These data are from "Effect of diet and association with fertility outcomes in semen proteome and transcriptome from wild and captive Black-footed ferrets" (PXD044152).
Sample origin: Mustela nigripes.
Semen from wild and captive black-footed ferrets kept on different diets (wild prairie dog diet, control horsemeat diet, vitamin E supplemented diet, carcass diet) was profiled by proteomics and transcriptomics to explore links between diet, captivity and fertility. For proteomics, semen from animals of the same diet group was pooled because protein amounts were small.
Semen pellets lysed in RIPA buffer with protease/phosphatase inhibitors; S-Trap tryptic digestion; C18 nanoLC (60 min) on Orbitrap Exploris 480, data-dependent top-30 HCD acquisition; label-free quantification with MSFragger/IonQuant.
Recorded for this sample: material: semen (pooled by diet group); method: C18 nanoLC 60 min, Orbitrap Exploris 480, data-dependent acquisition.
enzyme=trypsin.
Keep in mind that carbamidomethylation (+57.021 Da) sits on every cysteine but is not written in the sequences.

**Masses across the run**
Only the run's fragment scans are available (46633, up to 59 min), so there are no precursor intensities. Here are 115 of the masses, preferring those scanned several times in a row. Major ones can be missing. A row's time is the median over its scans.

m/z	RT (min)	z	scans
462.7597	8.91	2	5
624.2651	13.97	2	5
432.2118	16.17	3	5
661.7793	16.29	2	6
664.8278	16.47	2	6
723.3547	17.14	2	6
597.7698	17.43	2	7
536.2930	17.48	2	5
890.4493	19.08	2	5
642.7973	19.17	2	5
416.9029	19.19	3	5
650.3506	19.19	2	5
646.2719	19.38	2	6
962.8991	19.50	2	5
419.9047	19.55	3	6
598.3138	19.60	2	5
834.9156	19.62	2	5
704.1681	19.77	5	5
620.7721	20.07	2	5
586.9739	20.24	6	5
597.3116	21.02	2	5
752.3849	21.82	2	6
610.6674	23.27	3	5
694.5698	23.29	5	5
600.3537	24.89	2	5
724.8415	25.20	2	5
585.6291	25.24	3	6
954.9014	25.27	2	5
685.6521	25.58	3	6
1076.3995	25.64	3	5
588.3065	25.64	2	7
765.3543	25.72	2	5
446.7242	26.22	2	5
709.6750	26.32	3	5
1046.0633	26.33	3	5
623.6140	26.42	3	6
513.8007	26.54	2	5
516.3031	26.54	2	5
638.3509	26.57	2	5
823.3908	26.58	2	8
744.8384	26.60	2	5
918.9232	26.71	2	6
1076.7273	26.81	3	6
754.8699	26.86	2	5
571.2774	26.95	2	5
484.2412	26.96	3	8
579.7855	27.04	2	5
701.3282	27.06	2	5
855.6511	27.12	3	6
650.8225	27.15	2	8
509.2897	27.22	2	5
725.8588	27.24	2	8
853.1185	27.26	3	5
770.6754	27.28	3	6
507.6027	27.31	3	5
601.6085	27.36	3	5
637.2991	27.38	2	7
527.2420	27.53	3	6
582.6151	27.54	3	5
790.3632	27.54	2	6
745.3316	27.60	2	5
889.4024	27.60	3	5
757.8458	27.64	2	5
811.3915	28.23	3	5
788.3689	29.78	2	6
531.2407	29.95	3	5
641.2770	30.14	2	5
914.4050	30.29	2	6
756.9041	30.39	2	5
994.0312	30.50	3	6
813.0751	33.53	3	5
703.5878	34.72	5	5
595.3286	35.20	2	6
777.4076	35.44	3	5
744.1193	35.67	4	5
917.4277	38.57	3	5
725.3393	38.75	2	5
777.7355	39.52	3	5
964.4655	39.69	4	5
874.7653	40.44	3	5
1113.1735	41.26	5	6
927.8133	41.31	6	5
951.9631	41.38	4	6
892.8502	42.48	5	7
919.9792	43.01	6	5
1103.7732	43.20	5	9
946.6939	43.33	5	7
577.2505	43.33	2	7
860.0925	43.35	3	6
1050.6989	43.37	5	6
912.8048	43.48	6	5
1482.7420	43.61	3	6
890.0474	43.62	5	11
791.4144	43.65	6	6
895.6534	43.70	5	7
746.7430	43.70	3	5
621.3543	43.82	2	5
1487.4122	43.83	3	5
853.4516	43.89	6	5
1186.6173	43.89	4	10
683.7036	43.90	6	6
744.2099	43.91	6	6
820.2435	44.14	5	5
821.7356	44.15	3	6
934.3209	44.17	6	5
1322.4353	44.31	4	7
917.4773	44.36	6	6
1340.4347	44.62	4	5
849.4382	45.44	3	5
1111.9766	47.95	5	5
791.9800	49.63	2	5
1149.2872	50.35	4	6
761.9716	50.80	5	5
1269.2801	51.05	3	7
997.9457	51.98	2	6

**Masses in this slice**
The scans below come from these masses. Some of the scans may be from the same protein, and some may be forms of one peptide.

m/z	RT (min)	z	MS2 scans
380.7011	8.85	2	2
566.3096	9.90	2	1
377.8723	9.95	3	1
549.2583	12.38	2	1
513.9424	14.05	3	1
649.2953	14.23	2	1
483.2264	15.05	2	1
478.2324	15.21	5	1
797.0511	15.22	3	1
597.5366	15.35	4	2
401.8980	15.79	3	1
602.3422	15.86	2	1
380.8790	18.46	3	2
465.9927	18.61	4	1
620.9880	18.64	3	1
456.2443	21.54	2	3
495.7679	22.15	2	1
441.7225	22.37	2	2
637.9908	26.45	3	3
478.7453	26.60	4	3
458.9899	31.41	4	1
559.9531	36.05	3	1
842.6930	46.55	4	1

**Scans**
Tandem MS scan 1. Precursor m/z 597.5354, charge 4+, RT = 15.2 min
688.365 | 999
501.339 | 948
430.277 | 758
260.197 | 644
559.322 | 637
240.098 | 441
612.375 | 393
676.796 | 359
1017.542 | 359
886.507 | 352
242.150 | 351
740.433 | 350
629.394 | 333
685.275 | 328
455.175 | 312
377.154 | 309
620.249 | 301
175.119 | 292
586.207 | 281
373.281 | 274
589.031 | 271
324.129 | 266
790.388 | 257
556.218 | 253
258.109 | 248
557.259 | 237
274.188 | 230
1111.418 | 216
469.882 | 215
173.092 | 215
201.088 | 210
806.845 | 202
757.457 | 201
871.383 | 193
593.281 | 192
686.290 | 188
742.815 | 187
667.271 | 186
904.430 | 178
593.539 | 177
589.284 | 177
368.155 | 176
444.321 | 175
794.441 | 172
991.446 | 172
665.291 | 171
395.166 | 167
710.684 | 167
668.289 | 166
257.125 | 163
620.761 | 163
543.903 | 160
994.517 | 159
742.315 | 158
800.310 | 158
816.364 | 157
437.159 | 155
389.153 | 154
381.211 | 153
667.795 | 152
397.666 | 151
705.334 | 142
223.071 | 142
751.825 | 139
Sequence: EQHCKEDSDKLMEQQGALLK
Match probability: 90%
What each peak is: 240.098 b2-H2O, 242.150 int. GAL, 257.125 int. QQ, 258.109 b2, 260.197 y2, 373.281 y3, 377.154 b3-H2O, 395.166 b3, 397.666 b6-H2O 2+, 444.321 y4, 455.175 b7-H2O 2+, 501.339 y5, 593.281 parent-NH3 4+, 612.375 y6-NH3, 620.249 b10-H2O 2+, 629.394 y6, 665.291 b5-H2O, 676.796 b11-H2O 2+, 710.684 y18 3+, 740.433 y7-NH3, 742.315 b12-H2O 2+, 742.815 b12-NH3 2+, 757.457 y7, 806.845 b13-H2O 2+, 886.507 y8, 1017.542 y9, 1111.418 b9-H2O

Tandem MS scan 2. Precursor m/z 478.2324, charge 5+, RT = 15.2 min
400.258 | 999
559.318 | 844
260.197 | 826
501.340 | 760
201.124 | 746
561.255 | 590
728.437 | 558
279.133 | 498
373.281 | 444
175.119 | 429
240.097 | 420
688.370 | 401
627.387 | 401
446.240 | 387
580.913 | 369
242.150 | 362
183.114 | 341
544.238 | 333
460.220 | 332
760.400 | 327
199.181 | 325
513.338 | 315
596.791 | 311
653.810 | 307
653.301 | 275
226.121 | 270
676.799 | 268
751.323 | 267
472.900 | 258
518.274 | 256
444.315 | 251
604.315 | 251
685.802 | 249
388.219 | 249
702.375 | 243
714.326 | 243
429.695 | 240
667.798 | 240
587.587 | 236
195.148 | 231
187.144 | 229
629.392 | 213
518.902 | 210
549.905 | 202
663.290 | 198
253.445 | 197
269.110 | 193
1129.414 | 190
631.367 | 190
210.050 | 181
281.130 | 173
The same neutral mass as scan 1, in a different charge state and at about the same time. Shared peaks include scan 1's y2, y3, y4, y5 and y6.
Sequence: EQHCKEDSDKLMEQQGALLK
Match probability: 90%
What each peak is: 187.144 y3 2+, 240.097 b2-H2O, 242.150 int. GAL, 260.197 y2, 373.281 y3, 444.315 y4, 501.340 y5, 544.238 b13 3+, 629.392 y6, 676.799 b11-H2O 2+, 685.802 b11 2+, 751.323 b12 2+, 1129.414 b9

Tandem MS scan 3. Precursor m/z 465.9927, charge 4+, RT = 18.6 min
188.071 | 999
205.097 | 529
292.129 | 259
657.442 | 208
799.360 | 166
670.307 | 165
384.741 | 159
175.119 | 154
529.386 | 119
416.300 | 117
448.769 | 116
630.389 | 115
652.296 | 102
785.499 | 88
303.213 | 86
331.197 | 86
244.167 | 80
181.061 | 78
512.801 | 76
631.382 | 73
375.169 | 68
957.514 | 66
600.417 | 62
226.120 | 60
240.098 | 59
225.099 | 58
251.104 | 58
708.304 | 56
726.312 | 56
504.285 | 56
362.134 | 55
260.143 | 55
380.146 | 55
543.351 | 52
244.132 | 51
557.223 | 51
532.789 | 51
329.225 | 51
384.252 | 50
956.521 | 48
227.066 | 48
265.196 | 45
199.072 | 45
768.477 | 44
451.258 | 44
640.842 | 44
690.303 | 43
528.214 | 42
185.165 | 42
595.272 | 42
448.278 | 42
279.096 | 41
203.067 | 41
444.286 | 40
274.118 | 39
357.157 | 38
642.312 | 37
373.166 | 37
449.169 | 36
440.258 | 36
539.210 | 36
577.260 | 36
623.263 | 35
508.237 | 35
Sequence: EDSDKLMEQQGALLKR
Match probability: 90%
What each peak is: 175.119 y1, 227.066 b2-H2O, 265.196 y4 2+, 303.213 y2, 329.225 y6 2+, 384.741 y7-NH3 2+, 416.300 y3, 448.769 y8-NH3 2+, 512.801 y9-H2O 2+, 529.386 y4, 557.223 b5-H2O, 600.417 y5, 657.442 y6, 670.307 b6-H2O, 768.477 y7-NH3, 785.499 y7

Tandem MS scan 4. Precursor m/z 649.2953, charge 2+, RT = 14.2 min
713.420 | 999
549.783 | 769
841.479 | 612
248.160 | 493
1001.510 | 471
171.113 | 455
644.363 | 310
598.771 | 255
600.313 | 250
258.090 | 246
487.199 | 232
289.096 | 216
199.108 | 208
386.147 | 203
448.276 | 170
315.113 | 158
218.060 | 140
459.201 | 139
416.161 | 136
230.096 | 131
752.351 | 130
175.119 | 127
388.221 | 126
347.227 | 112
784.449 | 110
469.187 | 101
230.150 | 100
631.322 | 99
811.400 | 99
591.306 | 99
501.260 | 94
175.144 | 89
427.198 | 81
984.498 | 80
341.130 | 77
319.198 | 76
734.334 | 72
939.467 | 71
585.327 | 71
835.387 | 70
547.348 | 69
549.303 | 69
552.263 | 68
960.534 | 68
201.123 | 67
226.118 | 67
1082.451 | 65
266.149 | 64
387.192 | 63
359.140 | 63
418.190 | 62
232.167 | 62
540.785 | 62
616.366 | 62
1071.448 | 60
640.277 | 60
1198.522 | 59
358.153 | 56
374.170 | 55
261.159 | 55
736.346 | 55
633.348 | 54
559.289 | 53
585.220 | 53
Sequence: TPCGAPS[Phospho]VTVTK
Match probability: 99%
What each peak is: 171.113 a2, 199.108 b2, 201.123 int. VT, 218.060 int. CG, 226.118 int. GAP, 230.096 int. PC-CO, 230.150 y2-H2O, 248.160 y2, 258.090 int. PC, 289.096 int. CGA, 315.113 int. PCG, 341.130 b3-H2O, 347.227 y3, 359.140 b3, 416.161 b4, 448.276 y4, 459.201 a5, 469.187 b5-H2O, 487.199 b5, 501.260 y10-H3PO4 2+, 547.348 y5, 549.783 y11-H3PO4 2+, 598.771 y11 2+, 600.313 parent-H3PO4 2+, 616.366 y6-H3PO4, 713.420 y7-H3PO4, 752.351 b8-H3PO4, 784.449 y8-H3PO4, 811.400 y7, 841.479 y9-H3PO4, 939.467 y9, 1001.510 y10-H3PO4, 1082.451 y10-NH3

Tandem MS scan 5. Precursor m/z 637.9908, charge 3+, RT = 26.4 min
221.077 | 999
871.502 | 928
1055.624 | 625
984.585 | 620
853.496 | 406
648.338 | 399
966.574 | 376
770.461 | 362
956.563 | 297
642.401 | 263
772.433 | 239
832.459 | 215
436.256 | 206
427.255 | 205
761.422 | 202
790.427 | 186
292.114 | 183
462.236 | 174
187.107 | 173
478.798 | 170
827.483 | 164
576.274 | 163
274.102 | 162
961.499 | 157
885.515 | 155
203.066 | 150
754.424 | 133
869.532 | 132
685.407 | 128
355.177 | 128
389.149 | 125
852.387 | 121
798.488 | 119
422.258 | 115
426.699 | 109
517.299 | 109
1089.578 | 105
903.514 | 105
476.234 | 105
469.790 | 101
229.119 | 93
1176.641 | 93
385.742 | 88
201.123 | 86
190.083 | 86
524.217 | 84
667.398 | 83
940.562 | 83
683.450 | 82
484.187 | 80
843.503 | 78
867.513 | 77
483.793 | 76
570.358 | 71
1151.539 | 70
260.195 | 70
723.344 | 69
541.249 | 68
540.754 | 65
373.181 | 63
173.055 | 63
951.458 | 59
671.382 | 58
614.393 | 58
Sequence: SGNQHKAEVEAIMEQLK
Match probability: 99%
What each peak is: 260.195 y2, 426.699 b8 2+, 476.234 b9 2+, 517.299 y4, 524.217 b5, 540.754 b10 2+, 576.274 b11 2+, 648.338 y5, 723.344 b7, 761.422 y6, 832.459 y7, 852.387 b8, 951.458 b9, 961.499 y8, 1151.539 b11

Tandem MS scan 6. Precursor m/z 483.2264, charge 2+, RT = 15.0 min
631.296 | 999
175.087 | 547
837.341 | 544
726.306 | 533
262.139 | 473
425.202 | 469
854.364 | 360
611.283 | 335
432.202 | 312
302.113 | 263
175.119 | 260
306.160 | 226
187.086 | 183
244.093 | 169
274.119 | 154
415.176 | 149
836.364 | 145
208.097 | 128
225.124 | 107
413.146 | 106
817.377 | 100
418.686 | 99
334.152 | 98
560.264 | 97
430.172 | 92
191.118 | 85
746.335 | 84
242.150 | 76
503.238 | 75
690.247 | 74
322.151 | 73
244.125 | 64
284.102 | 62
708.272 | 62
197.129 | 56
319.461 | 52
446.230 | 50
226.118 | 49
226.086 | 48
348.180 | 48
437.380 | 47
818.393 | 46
Sequence: FWAQPCR with an M+1 precursor
Match probability: 99%
What each peak is: 175.119 y1, 306.160 a2, 334.152 b2, 415.176 y3-NH3, 432.202 y3, 560.264 y4, 631.296 y5, 817.377 y6

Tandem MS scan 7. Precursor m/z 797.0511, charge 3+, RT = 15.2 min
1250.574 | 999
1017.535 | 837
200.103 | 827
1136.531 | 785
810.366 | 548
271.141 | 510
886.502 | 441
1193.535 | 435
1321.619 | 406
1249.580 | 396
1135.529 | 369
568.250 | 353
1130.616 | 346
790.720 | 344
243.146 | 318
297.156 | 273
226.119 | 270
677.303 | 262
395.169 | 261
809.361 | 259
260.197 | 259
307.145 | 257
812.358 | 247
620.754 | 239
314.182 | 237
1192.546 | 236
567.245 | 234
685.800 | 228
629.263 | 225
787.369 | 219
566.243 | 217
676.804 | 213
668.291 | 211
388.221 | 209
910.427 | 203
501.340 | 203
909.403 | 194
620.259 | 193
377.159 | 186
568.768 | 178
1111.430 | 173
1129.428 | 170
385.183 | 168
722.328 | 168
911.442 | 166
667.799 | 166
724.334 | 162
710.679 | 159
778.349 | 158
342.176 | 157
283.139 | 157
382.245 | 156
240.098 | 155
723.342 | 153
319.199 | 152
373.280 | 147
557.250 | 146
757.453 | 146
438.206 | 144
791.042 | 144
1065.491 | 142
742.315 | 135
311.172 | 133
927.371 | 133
Sequence: EQHCKEDSDKLMEQQGALLK with an M+2 precursor
Match probability: 99%
What each peak is: 240.098 b2-H2O, 260.197 y2, 373.280 y3, 377.159 b3-H2O, 385.183 int. QQGA, 395.169 b3, 501.340 y5, 620.259 b10-H2O 2+, 620.754 b10-NH3 2+, 629.263 b10 2+, 676.804 b11-H2O 2+, 677.303 b11-NH3 2+, 685.800 b11 2+, 710.679 y18 3+, 742.315 b12-H2O 2+, 757.453 y7, 790.720 parent-NH3 3+, 886.502 y8, 927.371 b7, 1017.535 y9, 1111.430 b9-H2O, 1129.428 b9, 1130.616 y10

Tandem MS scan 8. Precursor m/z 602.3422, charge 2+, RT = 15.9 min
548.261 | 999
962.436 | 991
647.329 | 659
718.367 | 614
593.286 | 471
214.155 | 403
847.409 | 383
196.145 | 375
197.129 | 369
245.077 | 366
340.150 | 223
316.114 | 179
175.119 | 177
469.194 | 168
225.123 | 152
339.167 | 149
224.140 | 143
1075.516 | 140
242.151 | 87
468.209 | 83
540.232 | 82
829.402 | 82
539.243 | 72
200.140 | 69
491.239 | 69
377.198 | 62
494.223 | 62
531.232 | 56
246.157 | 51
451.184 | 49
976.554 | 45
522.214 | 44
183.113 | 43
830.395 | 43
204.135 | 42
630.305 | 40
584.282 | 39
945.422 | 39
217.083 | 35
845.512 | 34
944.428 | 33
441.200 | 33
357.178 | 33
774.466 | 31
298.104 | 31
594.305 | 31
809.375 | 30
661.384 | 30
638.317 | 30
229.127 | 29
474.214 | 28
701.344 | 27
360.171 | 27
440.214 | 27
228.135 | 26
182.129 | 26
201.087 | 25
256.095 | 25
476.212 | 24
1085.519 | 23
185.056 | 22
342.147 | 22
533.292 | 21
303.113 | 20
Sequence: QVMALKDTIGK
Match probability: 90%
What each peak is: 200.140 a2, 204.135 y2, 228.135 b2, 342.147 b3-NH3, 533.292 y5, 661.384 y6, 774.466 y7, 845.512 y8, 976.554 y9
Likely co-fragmented peptide: QLDEAVGNMAR (2+), giving 175.119 y1, 242.151 b2, 246.157 y2, 357.178 b3, 377.198 y3, 491.239 y4, 548.261 y5, 647.329 y6, 718.367 y7, 847.409 y8, 962.436 y9, 1075.516 y10

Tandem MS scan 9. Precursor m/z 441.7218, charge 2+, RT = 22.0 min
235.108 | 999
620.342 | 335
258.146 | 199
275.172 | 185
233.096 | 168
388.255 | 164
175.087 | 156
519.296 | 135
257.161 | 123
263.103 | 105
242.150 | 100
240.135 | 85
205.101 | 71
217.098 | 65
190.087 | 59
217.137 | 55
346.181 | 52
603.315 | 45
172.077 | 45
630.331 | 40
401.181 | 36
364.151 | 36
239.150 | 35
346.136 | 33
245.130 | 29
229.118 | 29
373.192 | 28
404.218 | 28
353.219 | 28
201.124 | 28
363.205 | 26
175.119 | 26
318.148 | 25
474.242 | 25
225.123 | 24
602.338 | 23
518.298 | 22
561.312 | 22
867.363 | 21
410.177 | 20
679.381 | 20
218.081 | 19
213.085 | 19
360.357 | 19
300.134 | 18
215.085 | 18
Sequence: DFTMLQK
Match probability: 90%
What each peak is: 205.101 int. TM-CO, 215.085 int. TM-H2O, 217.137 int. ML-CO, 233.096 int. TM, 235.108 a2, 242.150 int. LQ, 245.130 int. ML, 257.161 y2-H2O, 258.146 y2-NH3, 263.103 b2, 275.172 y2, 346.136 b3-H2O, 346.181 int. TML, 364.151 b3, 373.192 int. MLQ, 388.255 y3, 474.242 int. TMLQ, 519.296 y4, 602.338 y5-H2O, 603.315 y5-NH3, 620.342 y5

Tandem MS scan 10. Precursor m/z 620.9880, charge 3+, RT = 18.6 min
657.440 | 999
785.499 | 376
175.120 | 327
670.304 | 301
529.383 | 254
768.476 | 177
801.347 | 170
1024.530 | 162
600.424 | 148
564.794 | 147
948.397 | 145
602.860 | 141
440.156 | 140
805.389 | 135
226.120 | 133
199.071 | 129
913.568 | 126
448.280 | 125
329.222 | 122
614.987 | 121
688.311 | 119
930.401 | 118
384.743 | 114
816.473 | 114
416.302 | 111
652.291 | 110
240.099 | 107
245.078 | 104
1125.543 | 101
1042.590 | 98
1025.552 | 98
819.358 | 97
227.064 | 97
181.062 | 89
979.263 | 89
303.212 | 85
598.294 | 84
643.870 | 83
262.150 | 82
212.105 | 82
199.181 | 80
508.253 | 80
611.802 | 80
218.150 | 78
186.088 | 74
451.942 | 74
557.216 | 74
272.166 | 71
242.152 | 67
Same neutral mass as scan 3, in a different charge state and at about the same time. The peaks in common include scan 3's y1, y2, y3, y4, y5, y6, y6 2+ and y7.
Sequence: EDSDKLMEQQGALLKR
Match probability: 99%
What each peak is: 175.120 y1, 186.088 int. QG, 227.064 b2-H2O, 242.152 int. GAL, 245.078 b2, 303.212 y2, 329.222 y6 2+, 384.743 y7-NH3 2+, 416.302 y3, 529.383 y4, 557.216 b5-H2O, 600.424 y5, 614.987 parent-H2O 3+, 643.870 y11 2+, 657.440 y6, 670.304 b6-H2O, 688.311 b6, 768.476 y7-NH3, 785.499 y7, 801.347 b7-H2O, 819.358 b7, 913.568 y8, 930.401 b8-H2O, 948.397 b8, 1042.590 y9

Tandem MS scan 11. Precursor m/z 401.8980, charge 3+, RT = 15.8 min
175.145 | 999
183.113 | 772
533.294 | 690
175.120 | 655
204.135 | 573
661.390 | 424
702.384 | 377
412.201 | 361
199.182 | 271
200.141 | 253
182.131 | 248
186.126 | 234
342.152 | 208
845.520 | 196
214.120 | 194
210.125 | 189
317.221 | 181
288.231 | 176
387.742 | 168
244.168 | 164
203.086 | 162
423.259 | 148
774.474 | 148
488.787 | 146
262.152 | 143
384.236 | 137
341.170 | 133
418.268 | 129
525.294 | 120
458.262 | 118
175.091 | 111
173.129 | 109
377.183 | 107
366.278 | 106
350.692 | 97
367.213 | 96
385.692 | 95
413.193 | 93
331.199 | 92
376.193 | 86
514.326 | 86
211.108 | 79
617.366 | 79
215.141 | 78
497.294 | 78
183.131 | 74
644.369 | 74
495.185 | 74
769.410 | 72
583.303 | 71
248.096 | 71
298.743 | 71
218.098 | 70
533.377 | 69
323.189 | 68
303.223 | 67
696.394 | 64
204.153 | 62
Same neutral mass as scan 8, at another charge and at about the same time. The peaks in common include that scan's y2, y5, y6, y7 and y8.
Sequence: QVMALKDTIGK
Match probability: 99%
What each peak is: 186.126 y2-H2O, 200.141 a2, 204.135 y2, 210.125 b2-H2O, 211.108 b2-NH3, 317.221 y3, 331.199 y6 2+, 341.170 b3-H2O, 342.152 b3-NH3, 387.742 y7 2+, 412.201 b4-H2O, 413.193 b4-NH3, 418.268 y4, 423.259 y8 2+, 458.262 int. LKDT, 488.787 y9 2+, 525.294 b5-H2O, 533.294 y5, 644.369 y6-NH3, 661.390 y6, 774.474 y7, 845.520 y8

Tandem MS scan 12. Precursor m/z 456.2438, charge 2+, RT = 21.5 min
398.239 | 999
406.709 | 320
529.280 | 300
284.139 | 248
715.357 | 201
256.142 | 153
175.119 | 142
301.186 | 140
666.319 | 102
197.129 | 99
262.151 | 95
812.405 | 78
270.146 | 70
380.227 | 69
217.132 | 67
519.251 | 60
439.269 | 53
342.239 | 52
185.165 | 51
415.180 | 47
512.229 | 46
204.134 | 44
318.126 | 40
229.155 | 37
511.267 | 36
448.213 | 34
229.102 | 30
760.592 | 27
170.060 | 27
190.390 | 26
Sequence: VPWMPPGK
Match probability: 99%
What each peak is: 197.129 b2, 204.134 y2, 229.102 int. MP, 256.142 int. PW-CO, 284.139 int. PW, 301.186 y3, 318.126 int. WM, 380.227 y4-H2O, 398.239 y4, 406.709 y7 2+, 415.180 int. PWM, 512.229 int. PWMP, 529.280 y5, 715.357 y6, 812.405 y7

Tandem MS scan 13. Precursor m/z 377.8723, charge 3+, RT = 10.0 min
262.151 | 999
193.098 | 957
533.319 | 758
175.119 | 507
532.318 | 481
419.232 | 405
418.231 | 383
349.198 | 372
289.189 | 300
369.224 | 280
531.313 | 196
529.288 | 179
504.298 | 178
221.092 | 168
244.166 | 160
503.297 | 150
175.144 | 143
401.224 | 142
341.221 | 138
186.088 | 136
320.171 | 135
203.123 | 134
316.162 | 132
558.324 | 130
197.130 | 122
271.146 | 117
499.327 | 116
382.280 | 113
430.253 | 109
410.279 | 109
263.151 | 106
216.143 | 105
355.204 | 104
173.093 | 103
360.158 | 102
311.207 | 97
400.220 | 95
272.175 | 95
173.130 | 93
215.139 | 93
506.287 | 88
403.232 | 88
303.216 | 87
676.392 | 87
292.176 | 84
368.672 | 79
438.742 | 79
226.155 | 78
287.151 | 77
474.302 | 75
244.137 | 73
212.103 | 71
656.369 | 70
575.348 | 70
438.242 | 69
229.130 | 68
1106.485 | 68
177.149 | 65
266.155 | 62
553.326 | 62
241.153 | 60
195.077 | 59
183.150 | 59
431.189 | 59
Sequence: GGAAAGAGLHPPR
Match probability: 90%
What each peak is: 175.119 y1, 186.088 b3, 272.175 y2, 369.224 y3, 438.242 y9 2+, 506.287 y4, 529.288 y12-NH3 2+, 676.392 y6

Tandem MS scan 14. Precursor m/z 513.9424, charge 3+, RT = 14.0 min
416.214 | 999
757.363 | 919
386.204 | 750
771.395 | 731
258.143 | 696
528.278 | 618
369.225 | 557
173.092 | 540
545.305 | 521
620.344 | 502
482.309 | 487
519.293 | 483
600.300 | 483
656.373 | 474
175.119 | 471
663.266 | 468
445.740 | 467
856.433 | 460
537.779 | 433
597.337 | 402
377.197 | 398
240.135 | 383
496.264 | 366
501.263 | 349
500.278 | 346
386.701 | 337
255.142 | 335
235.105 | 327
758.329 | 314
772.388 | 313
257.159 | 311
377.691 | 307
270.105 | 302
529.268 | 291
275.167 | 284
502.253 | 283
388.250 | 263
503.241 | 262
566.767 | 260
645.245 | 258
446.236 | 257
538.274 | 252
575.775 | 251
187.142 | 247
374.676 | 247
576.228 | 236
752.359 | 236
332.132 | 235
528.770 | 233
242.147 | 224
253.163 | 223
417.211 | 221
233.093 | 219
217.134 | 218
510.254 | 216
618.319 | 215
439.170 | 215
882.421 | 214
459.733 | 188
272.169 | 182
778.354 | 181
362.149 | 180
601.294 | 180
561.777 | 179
Sequence: IREEKDFTMLQK with an M+2 precursor
Match probability: 99%
What each peak is: 253.163 b2-NH3, 257.159 y2-H2O, 258.143 y2-NH3, 275.167 y2, 377.197 b6-H2O 2+, 377.691 b6-NH3 2+, 386.204 b6 2+, 388.250 y3, 459.733 b7 2+, 500.278 a4, 501.263 b8-H2O 2+, 510.254 b8 2+, 519.293 y4, 528.278 b4, 561.777 y9-NH3 2+, 566.767 b9-H2O 2+, 575.775 b9 2+, 620.344 y5, 656.373 b5, 771.395 b6, 882.421 y7

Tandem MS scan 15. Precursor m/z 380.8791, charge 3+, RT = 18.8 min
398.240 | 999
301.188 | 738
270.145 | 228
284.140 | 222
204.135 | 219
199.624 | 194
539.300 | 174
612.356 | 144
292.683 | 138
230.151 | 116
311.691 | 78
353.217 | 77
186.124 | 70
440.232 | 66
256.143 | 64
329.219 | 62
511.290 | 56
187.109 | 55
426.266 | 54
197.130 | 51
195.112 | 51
Relative to scan 12, the neutral mass is about 229.14 Da heavier. Recurring here: that scan's y2, y3 and y4.
Sequence: TKVPWMPPGK
Match probability: 99%
What each peak is: 186.124 y2-H2O, 187.109 y2-NH3, 195.112 int. PP, 197.130 int. VP, 199.624 y4 2+, 204.135 y2, 230.151 b2, 256.143 int. PW-CO, 284.140 int. PW, 301.188 y3, 329.219 b3, 398.240 y4, 612.356 b5

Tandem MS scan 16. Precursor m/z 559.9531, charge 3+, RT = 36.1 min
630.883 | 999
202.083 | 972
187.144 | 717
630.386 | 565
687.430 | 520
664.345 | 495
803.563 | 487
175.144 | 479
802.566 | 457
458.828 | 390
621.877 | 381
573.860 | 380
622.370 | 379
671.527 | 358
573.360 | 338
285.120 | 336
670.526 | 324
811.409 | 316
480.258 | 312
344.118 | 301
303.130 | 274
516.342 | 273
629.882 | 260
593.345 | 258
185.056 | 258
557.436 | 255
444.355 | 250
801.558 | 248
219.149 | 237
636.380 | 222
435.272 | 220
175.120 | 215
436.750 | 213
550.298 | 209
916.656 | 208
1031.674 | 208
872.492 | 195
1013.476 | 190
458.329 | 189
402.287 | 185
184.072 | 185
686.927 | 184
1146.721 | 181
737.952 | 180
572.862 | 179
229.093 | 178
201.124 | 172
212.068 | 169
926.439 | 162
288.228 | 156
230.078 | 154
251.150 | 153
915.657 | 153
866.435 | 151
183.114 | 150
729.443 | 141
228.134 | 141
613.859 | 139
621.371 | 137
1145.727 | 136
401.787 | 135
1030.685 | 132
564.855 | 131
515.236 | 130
Sequence: LHGTALASDFNDFIR with an M+1 precursor
Match probability: 99%
What each peak is: 175.120 y1, 251.150 b2, 435.272 y3, 480.258 b5, 550.298 y4, 593.345 b6, 664.345 y5, 811.409 y6, 866.435 b9, 926.439 y7, 1013.476 y8

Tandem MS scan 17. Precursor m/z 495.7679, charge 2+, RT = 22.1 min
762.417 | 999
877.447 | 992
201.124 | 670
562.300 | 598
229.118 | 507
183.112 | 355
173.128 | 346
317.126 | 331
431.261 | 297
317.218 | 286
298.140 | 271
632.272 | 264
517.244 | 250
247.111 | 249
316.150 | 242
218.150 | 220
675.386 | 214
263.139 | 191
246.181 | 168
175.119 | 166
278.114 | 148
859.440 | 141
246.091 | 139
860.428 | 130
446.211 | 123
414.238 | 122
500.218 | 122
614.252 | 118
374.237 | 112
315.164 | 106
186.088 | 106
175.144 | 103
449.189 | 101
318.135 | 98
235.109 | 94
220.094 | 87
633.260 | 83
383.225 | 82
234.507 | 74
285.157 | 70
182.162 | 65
Sequence: IDSLMNAVK
Match probability: 99%
What each peak is: 186.088 int. NA, 201.124 a2, 229.118 b2, 246.091 int. MN, 246.181 y2, 285.157 int. NAV, 298.140 b3-H2O, 316.150 b3, 317.126 int. MNA, 317.218 y3, 414.238 y4-NH3, 431.261 y4, 562.300 y5, 675.386 y6, 762.417 y7, 859.440 y8-H2O, 877.447 y8

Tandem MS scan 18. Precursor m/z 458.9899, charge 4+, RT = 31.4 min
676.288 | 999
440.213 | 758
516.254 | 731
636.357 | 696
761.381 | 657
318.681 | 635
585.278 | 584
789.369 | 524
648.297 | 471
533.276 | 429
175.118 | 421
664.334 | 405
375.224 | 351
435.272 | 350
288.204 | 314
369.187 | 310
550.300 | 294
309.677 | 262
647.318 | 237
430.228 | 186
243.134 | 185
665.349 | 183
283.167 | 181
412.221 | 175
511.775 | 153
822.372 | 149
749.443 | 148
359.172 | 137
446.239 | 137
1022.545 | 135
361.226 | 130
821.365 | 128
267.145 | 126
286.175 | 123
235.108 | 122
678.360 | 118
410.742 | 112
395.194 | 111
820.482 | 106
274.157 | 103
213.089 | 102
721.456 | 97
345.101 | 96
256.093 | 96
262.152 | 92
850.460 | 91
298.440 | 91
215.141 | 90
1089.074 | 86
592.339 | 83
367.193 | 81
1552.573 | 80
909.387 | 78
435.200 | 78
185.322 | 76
Sequence: RLHGTALASDFNDFIR
Match probability: 99%
What each peak is: 175.118 y1, 274.157 b5-H2O 2+, 283.167 b5 2+, 286.175 int. TAL, 288.204 y2, 309.677 b6-H2O 2+, 318.681 b6 2+, 375.224 b7 2+, 410.742 b8 2+, 435.272 y3, 511.775 b10 2+, 533.276 y4-NH3, 550.300 y4, 636.357 b6, 647.318 y5-NH3, 664.334 y5, 749.443 b7, 820.482 b8, 1022.545 b10

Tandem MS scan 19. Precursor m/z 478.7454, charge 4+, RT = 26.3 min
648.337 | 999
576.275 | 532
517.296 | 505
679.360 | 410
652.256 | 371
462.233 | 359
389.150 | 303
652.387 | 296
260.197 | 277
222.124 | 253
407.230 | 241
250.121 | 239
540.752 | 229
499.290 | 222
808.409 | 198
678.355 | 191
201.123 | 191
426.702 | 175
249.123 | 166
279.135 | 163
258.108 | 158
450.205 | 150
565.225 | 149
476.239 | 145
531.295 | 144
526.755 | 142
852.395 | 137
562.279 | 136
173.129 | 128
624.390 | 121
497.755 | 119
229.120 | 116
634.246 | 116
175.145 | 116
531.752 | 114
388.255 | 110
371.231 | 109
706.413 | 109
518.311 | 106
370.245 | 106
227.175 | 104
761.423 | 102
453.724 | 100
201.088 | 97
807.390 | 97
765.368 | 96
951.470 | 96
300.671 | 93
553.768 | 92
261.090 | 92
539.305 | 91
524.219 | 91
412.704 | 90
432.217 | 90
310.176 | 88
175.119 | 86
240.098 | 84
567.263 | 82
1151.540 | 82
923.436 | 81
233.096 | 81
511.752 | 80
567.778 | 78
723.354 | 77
Same neutral mass as scan 5, at another charge and at about the same time. The peaks in common include scan 5's b9 2+, b10 2+, b11, b11 2+, y2, y4, y5 and y6.
Sequence: SGNQHKAEVEAIMEQLK
Match probability: 99%
What each peak is: 260.197 y2, 370.245 y3-H2O, 371.231 y3-NH3, 388.255 y3, 389.150 int. MEQ, 426.702 b8 2+, 476.239 b9 2+, 499.290 y4-H2O, 517.296 y4, 524.219 b5, 531.752 b10-H2O 2+, 540.752 b10 2+, 567.263 b11-H2O 2+, 576.275 b11 2+, 648.337 y5, 723.354 b7, 761.423 y6, 852.395 b8, 951.470 b9, 1151.540 b11

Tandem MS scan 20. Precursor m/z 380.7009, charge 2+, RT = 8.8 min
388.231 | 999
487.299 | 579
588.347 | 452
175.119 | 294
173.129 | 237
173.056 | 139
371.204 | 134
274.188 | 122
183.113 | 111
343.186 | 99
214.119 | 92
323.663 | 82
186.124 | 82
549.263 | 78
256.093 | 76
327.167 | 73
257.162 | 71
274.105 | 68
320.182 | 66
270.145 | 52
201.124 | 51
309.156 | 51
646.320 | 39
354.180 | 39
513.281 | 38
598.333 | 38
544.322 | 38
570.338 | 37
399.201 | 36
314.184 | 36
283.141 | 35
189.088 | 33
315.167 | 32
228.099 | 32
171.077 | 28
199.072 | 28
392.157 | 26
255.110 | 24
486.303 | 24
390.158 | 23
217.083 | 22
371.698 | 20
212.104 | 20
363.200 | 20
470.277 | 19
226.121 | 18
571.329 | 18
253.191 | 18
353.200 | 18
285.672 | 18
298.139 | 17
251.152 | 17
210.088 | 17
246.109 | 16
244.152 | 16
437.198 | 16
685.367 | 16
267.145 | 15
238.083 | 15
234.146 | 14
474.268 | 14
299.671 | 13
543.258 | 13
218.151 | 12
Sequence: GDTVNVR
Match probability: 99%
What each peak is: 173.056 b2, 173.129 int. TV-CO, 175.119 y1, 183.113 int. TV-H2O, 186.124 int. VN-CO, 189.088 int. DT-CO, 199.072 int. DT-H2O, 201.124 int. TV, 214.119 int. VN, 217.083 int. DT, 244.152 y4 2+, 246.109 a3, 256.093 b3-H2O, 257.162 y2-NH3, 274.105 b3, 274.188 y2, 285.672 y5-H2O 2+, 315.167 int. TVN, 343.186 y6-H2O 2+, 371.204 y3-NH3, 371.698 parent-H2O 2+, 388.231 y3, 470.277 y4-NH3, 487.299 y4, 570.338 y5-H2O, 588.347 y5, 685.367 y6-H2O

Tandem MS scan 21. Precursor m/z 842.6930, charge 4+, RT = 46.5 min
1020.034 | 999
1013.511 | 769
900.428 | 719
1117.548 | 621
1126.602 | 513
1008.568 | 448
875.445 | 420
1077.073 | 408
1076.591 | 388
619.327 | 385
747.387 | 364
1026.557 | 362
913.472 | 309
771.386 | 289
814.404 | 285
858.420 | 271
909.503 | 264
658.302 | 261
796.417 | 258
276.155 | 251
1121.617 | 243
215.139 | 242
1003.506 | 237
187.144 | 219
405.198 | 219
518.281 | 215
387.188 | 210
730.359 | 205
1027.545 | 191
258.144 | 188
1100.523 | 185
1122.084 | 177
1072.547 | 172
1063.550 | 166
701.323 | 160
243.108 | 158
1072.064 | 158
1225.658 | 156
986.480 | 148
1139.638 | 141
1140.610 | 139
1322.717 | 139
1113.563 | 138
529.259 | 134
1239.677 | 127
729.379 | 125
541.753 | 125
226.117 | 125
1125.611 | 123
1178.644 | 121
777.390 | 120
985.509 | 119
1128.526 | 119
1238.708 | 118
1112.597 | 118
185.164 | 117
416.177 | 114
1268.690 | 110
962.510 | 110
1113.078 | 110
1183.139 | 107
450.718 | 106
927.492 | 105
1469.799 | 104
Sequence: DKGDLELEIIVLNDRVTDLVNQQQTLEEK
Match probability: 98%
What each peak is: 187.144 int. TL-CO, 215.139 int. TL, 226.117 b2-H2O, 243.108 int. NQ, 258.144 y2-H2O, 276.155 y2, 387.188 y3-H2O, 405.198 y3, 416.177 b4, 450.718 b8 2+, 518.281 y4, 529.259 b5, 619.327 y5, 658.302 b6, 729.379 y6-H2O, 730.359 y6-NH3, 747.387 y6, 771.386 b7, 814.404 y14-NH3 2+, 858.420 y7-NH3, 875.445 y7, 900.428 b8, 962.510 b17 2+, 986.480 y8-NH3, 1003.506 y8, 1013.511 b9, 1020.034 b18 2+, 1063.550 y18-NH3 2+, 1072.064 y18 2+, 1100.523 y9-NH3, 1113.078 y19-NH3 2+, 1117.548 y9, 1126.602 b10, 1183.139 b21 2+, 1225.658 b11

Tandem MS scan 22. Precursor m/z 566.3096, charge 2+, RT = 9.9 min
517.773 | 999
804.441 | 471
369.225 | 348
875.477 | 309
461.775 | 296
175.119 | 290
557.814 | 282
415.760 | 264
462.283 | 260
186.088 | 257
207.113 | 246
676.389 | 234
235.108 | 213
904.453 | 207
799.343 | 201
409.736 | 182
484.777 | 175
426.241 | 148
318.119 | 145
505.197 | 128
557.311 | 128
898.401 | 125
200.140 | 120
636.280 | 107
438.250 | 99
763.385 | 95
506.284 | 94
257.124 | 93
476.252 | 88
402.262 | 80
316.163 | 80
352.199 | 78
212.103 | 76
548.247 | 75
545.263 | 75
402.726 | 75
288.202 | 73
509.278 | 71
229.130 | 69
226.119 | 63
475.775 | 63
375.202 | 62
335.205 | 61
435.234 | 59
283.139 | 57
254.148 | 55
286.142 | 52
Same neutral mass as scan 13, in a different charge state and at about the same time. Recurring here: that scan's b3, y1, y3, y4, y6 and y9 2+.
Sequence: GGAAAGAGLHPPR
Match probability: 90%
What each peak is: 175.119 y1, 186.088 b3, 229.130 a4, 257.124 b4, 352.199 y3-NH3, 369.225 y3, 402.726 y8 2+, 438.250 y9 2+, 506.284 y4, 509.278 y11 2+, 676.389 y6, 763.385 b10, 804.441 y8, 875.477 y9

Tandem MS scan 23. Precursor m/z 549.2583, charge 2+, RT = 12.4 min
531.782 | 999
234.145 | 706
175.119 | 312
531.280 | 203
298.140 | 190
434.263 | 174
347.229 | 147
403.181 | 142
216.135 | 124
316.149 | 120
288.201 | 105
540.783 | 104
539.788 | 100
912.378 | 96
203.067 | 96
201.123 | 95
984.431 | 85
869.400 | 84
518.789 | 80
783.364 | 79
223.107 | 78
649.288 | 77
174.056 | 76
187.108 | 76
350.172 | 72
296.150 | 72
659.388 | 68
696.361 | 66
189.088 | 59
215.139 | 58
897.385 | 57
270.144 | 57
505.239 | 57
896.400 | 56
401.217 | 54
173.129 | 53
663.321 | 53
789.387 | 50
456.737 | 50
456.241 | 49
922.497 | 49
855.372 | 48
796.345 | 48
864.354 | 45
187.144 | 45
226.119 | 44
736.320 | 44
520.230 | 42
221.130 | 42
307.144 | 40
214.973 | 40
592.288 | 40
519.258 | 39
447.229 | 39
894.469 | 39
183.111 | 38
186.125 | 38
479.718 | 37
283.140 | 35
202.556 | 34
Sequence: LSTFEETN[Deamidated]R
Match probability: 90%
What each peak is: 173.129 a2, 175.119 y1, 183.111 b2-H2O, 201.123 b2, 520.230 y4, 649.288 y5, 796.345 y6, 897.385 y7, 984.431 y8

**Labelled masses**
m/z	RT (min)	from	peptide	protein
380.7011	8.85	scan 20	GDTVNVR	ODF2
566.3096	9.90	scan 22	GGAAAGAGLHPPR	ODF2
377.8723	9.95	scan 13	GGAAAGAGLHPPR	ODF2
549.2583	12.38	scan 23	LSTFEETN[Deamidated]R	ODF2
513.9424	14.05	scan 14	IREEKDFTMLQK with an M+2 precursor	ODF2
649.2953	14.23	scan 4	TPCGAPS[Phospho]VTVTK	ODF2
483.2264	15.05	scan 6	FWAQPCR with an M+1 precursor	ODF2
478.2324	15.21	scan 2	EQHCKEDSDKLMEQQGALLK	ODF2
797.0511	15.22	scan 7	EQHCKEDSDKLMEQQGALLK with an M+2 precursor	ODF2
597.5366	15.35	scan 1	EQHCKEDSDKLMEQQGALLK	ODF2
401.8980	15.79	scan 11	QVMALKDTIGK	ODF2
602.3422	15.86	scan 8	QVMALKDTIGK	ODF2
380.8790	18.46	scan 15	TKVPWMPPGK	ODF2
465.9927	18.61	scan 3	EDSDKLMEQQGALLKR	ODF2
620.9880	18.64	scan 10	EDSDKLMEQQGALLKR	ODF2
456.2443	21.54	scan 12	VPWMPPGK	ODF2
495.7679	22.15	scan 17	IDSLMNAVK	ODF2
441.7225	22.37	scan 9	DFTMLQK	ODF2
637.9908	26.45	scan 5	SGNQHKAEVEAIMEQLK	ODF2
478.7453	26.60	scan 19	SGNQHKAEVEAIMEQLK	ODF2
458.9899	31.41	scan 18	RLHGTALASDFNDFIR	ODF2
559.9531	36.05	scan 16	LHGTALASDFNDFIR with an M+1 precursor	ODF2
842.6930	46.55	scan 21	DKGDLELEIIVLNDRVTDLVNQQQTLEEK	ODF2

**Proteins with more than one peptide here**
- Scans 1, 2, 3, 4, 5, 6, 7, 8, 9, 10, 11, 12, 13, 14, 15, 16, 17, 18, 19, 20, 21, 22 and 23: 17 peptides of Outer dense fiber protein 2 (ODF2, A0A8U0MWD3, Mustela putorius). These scans cover residues 16-44, 47-53, 75-86, 133-139, 146-155, 210-218, 262-273, 300-310, 336-344, 352-372, 449-465 and 530-558 of its 905 residues.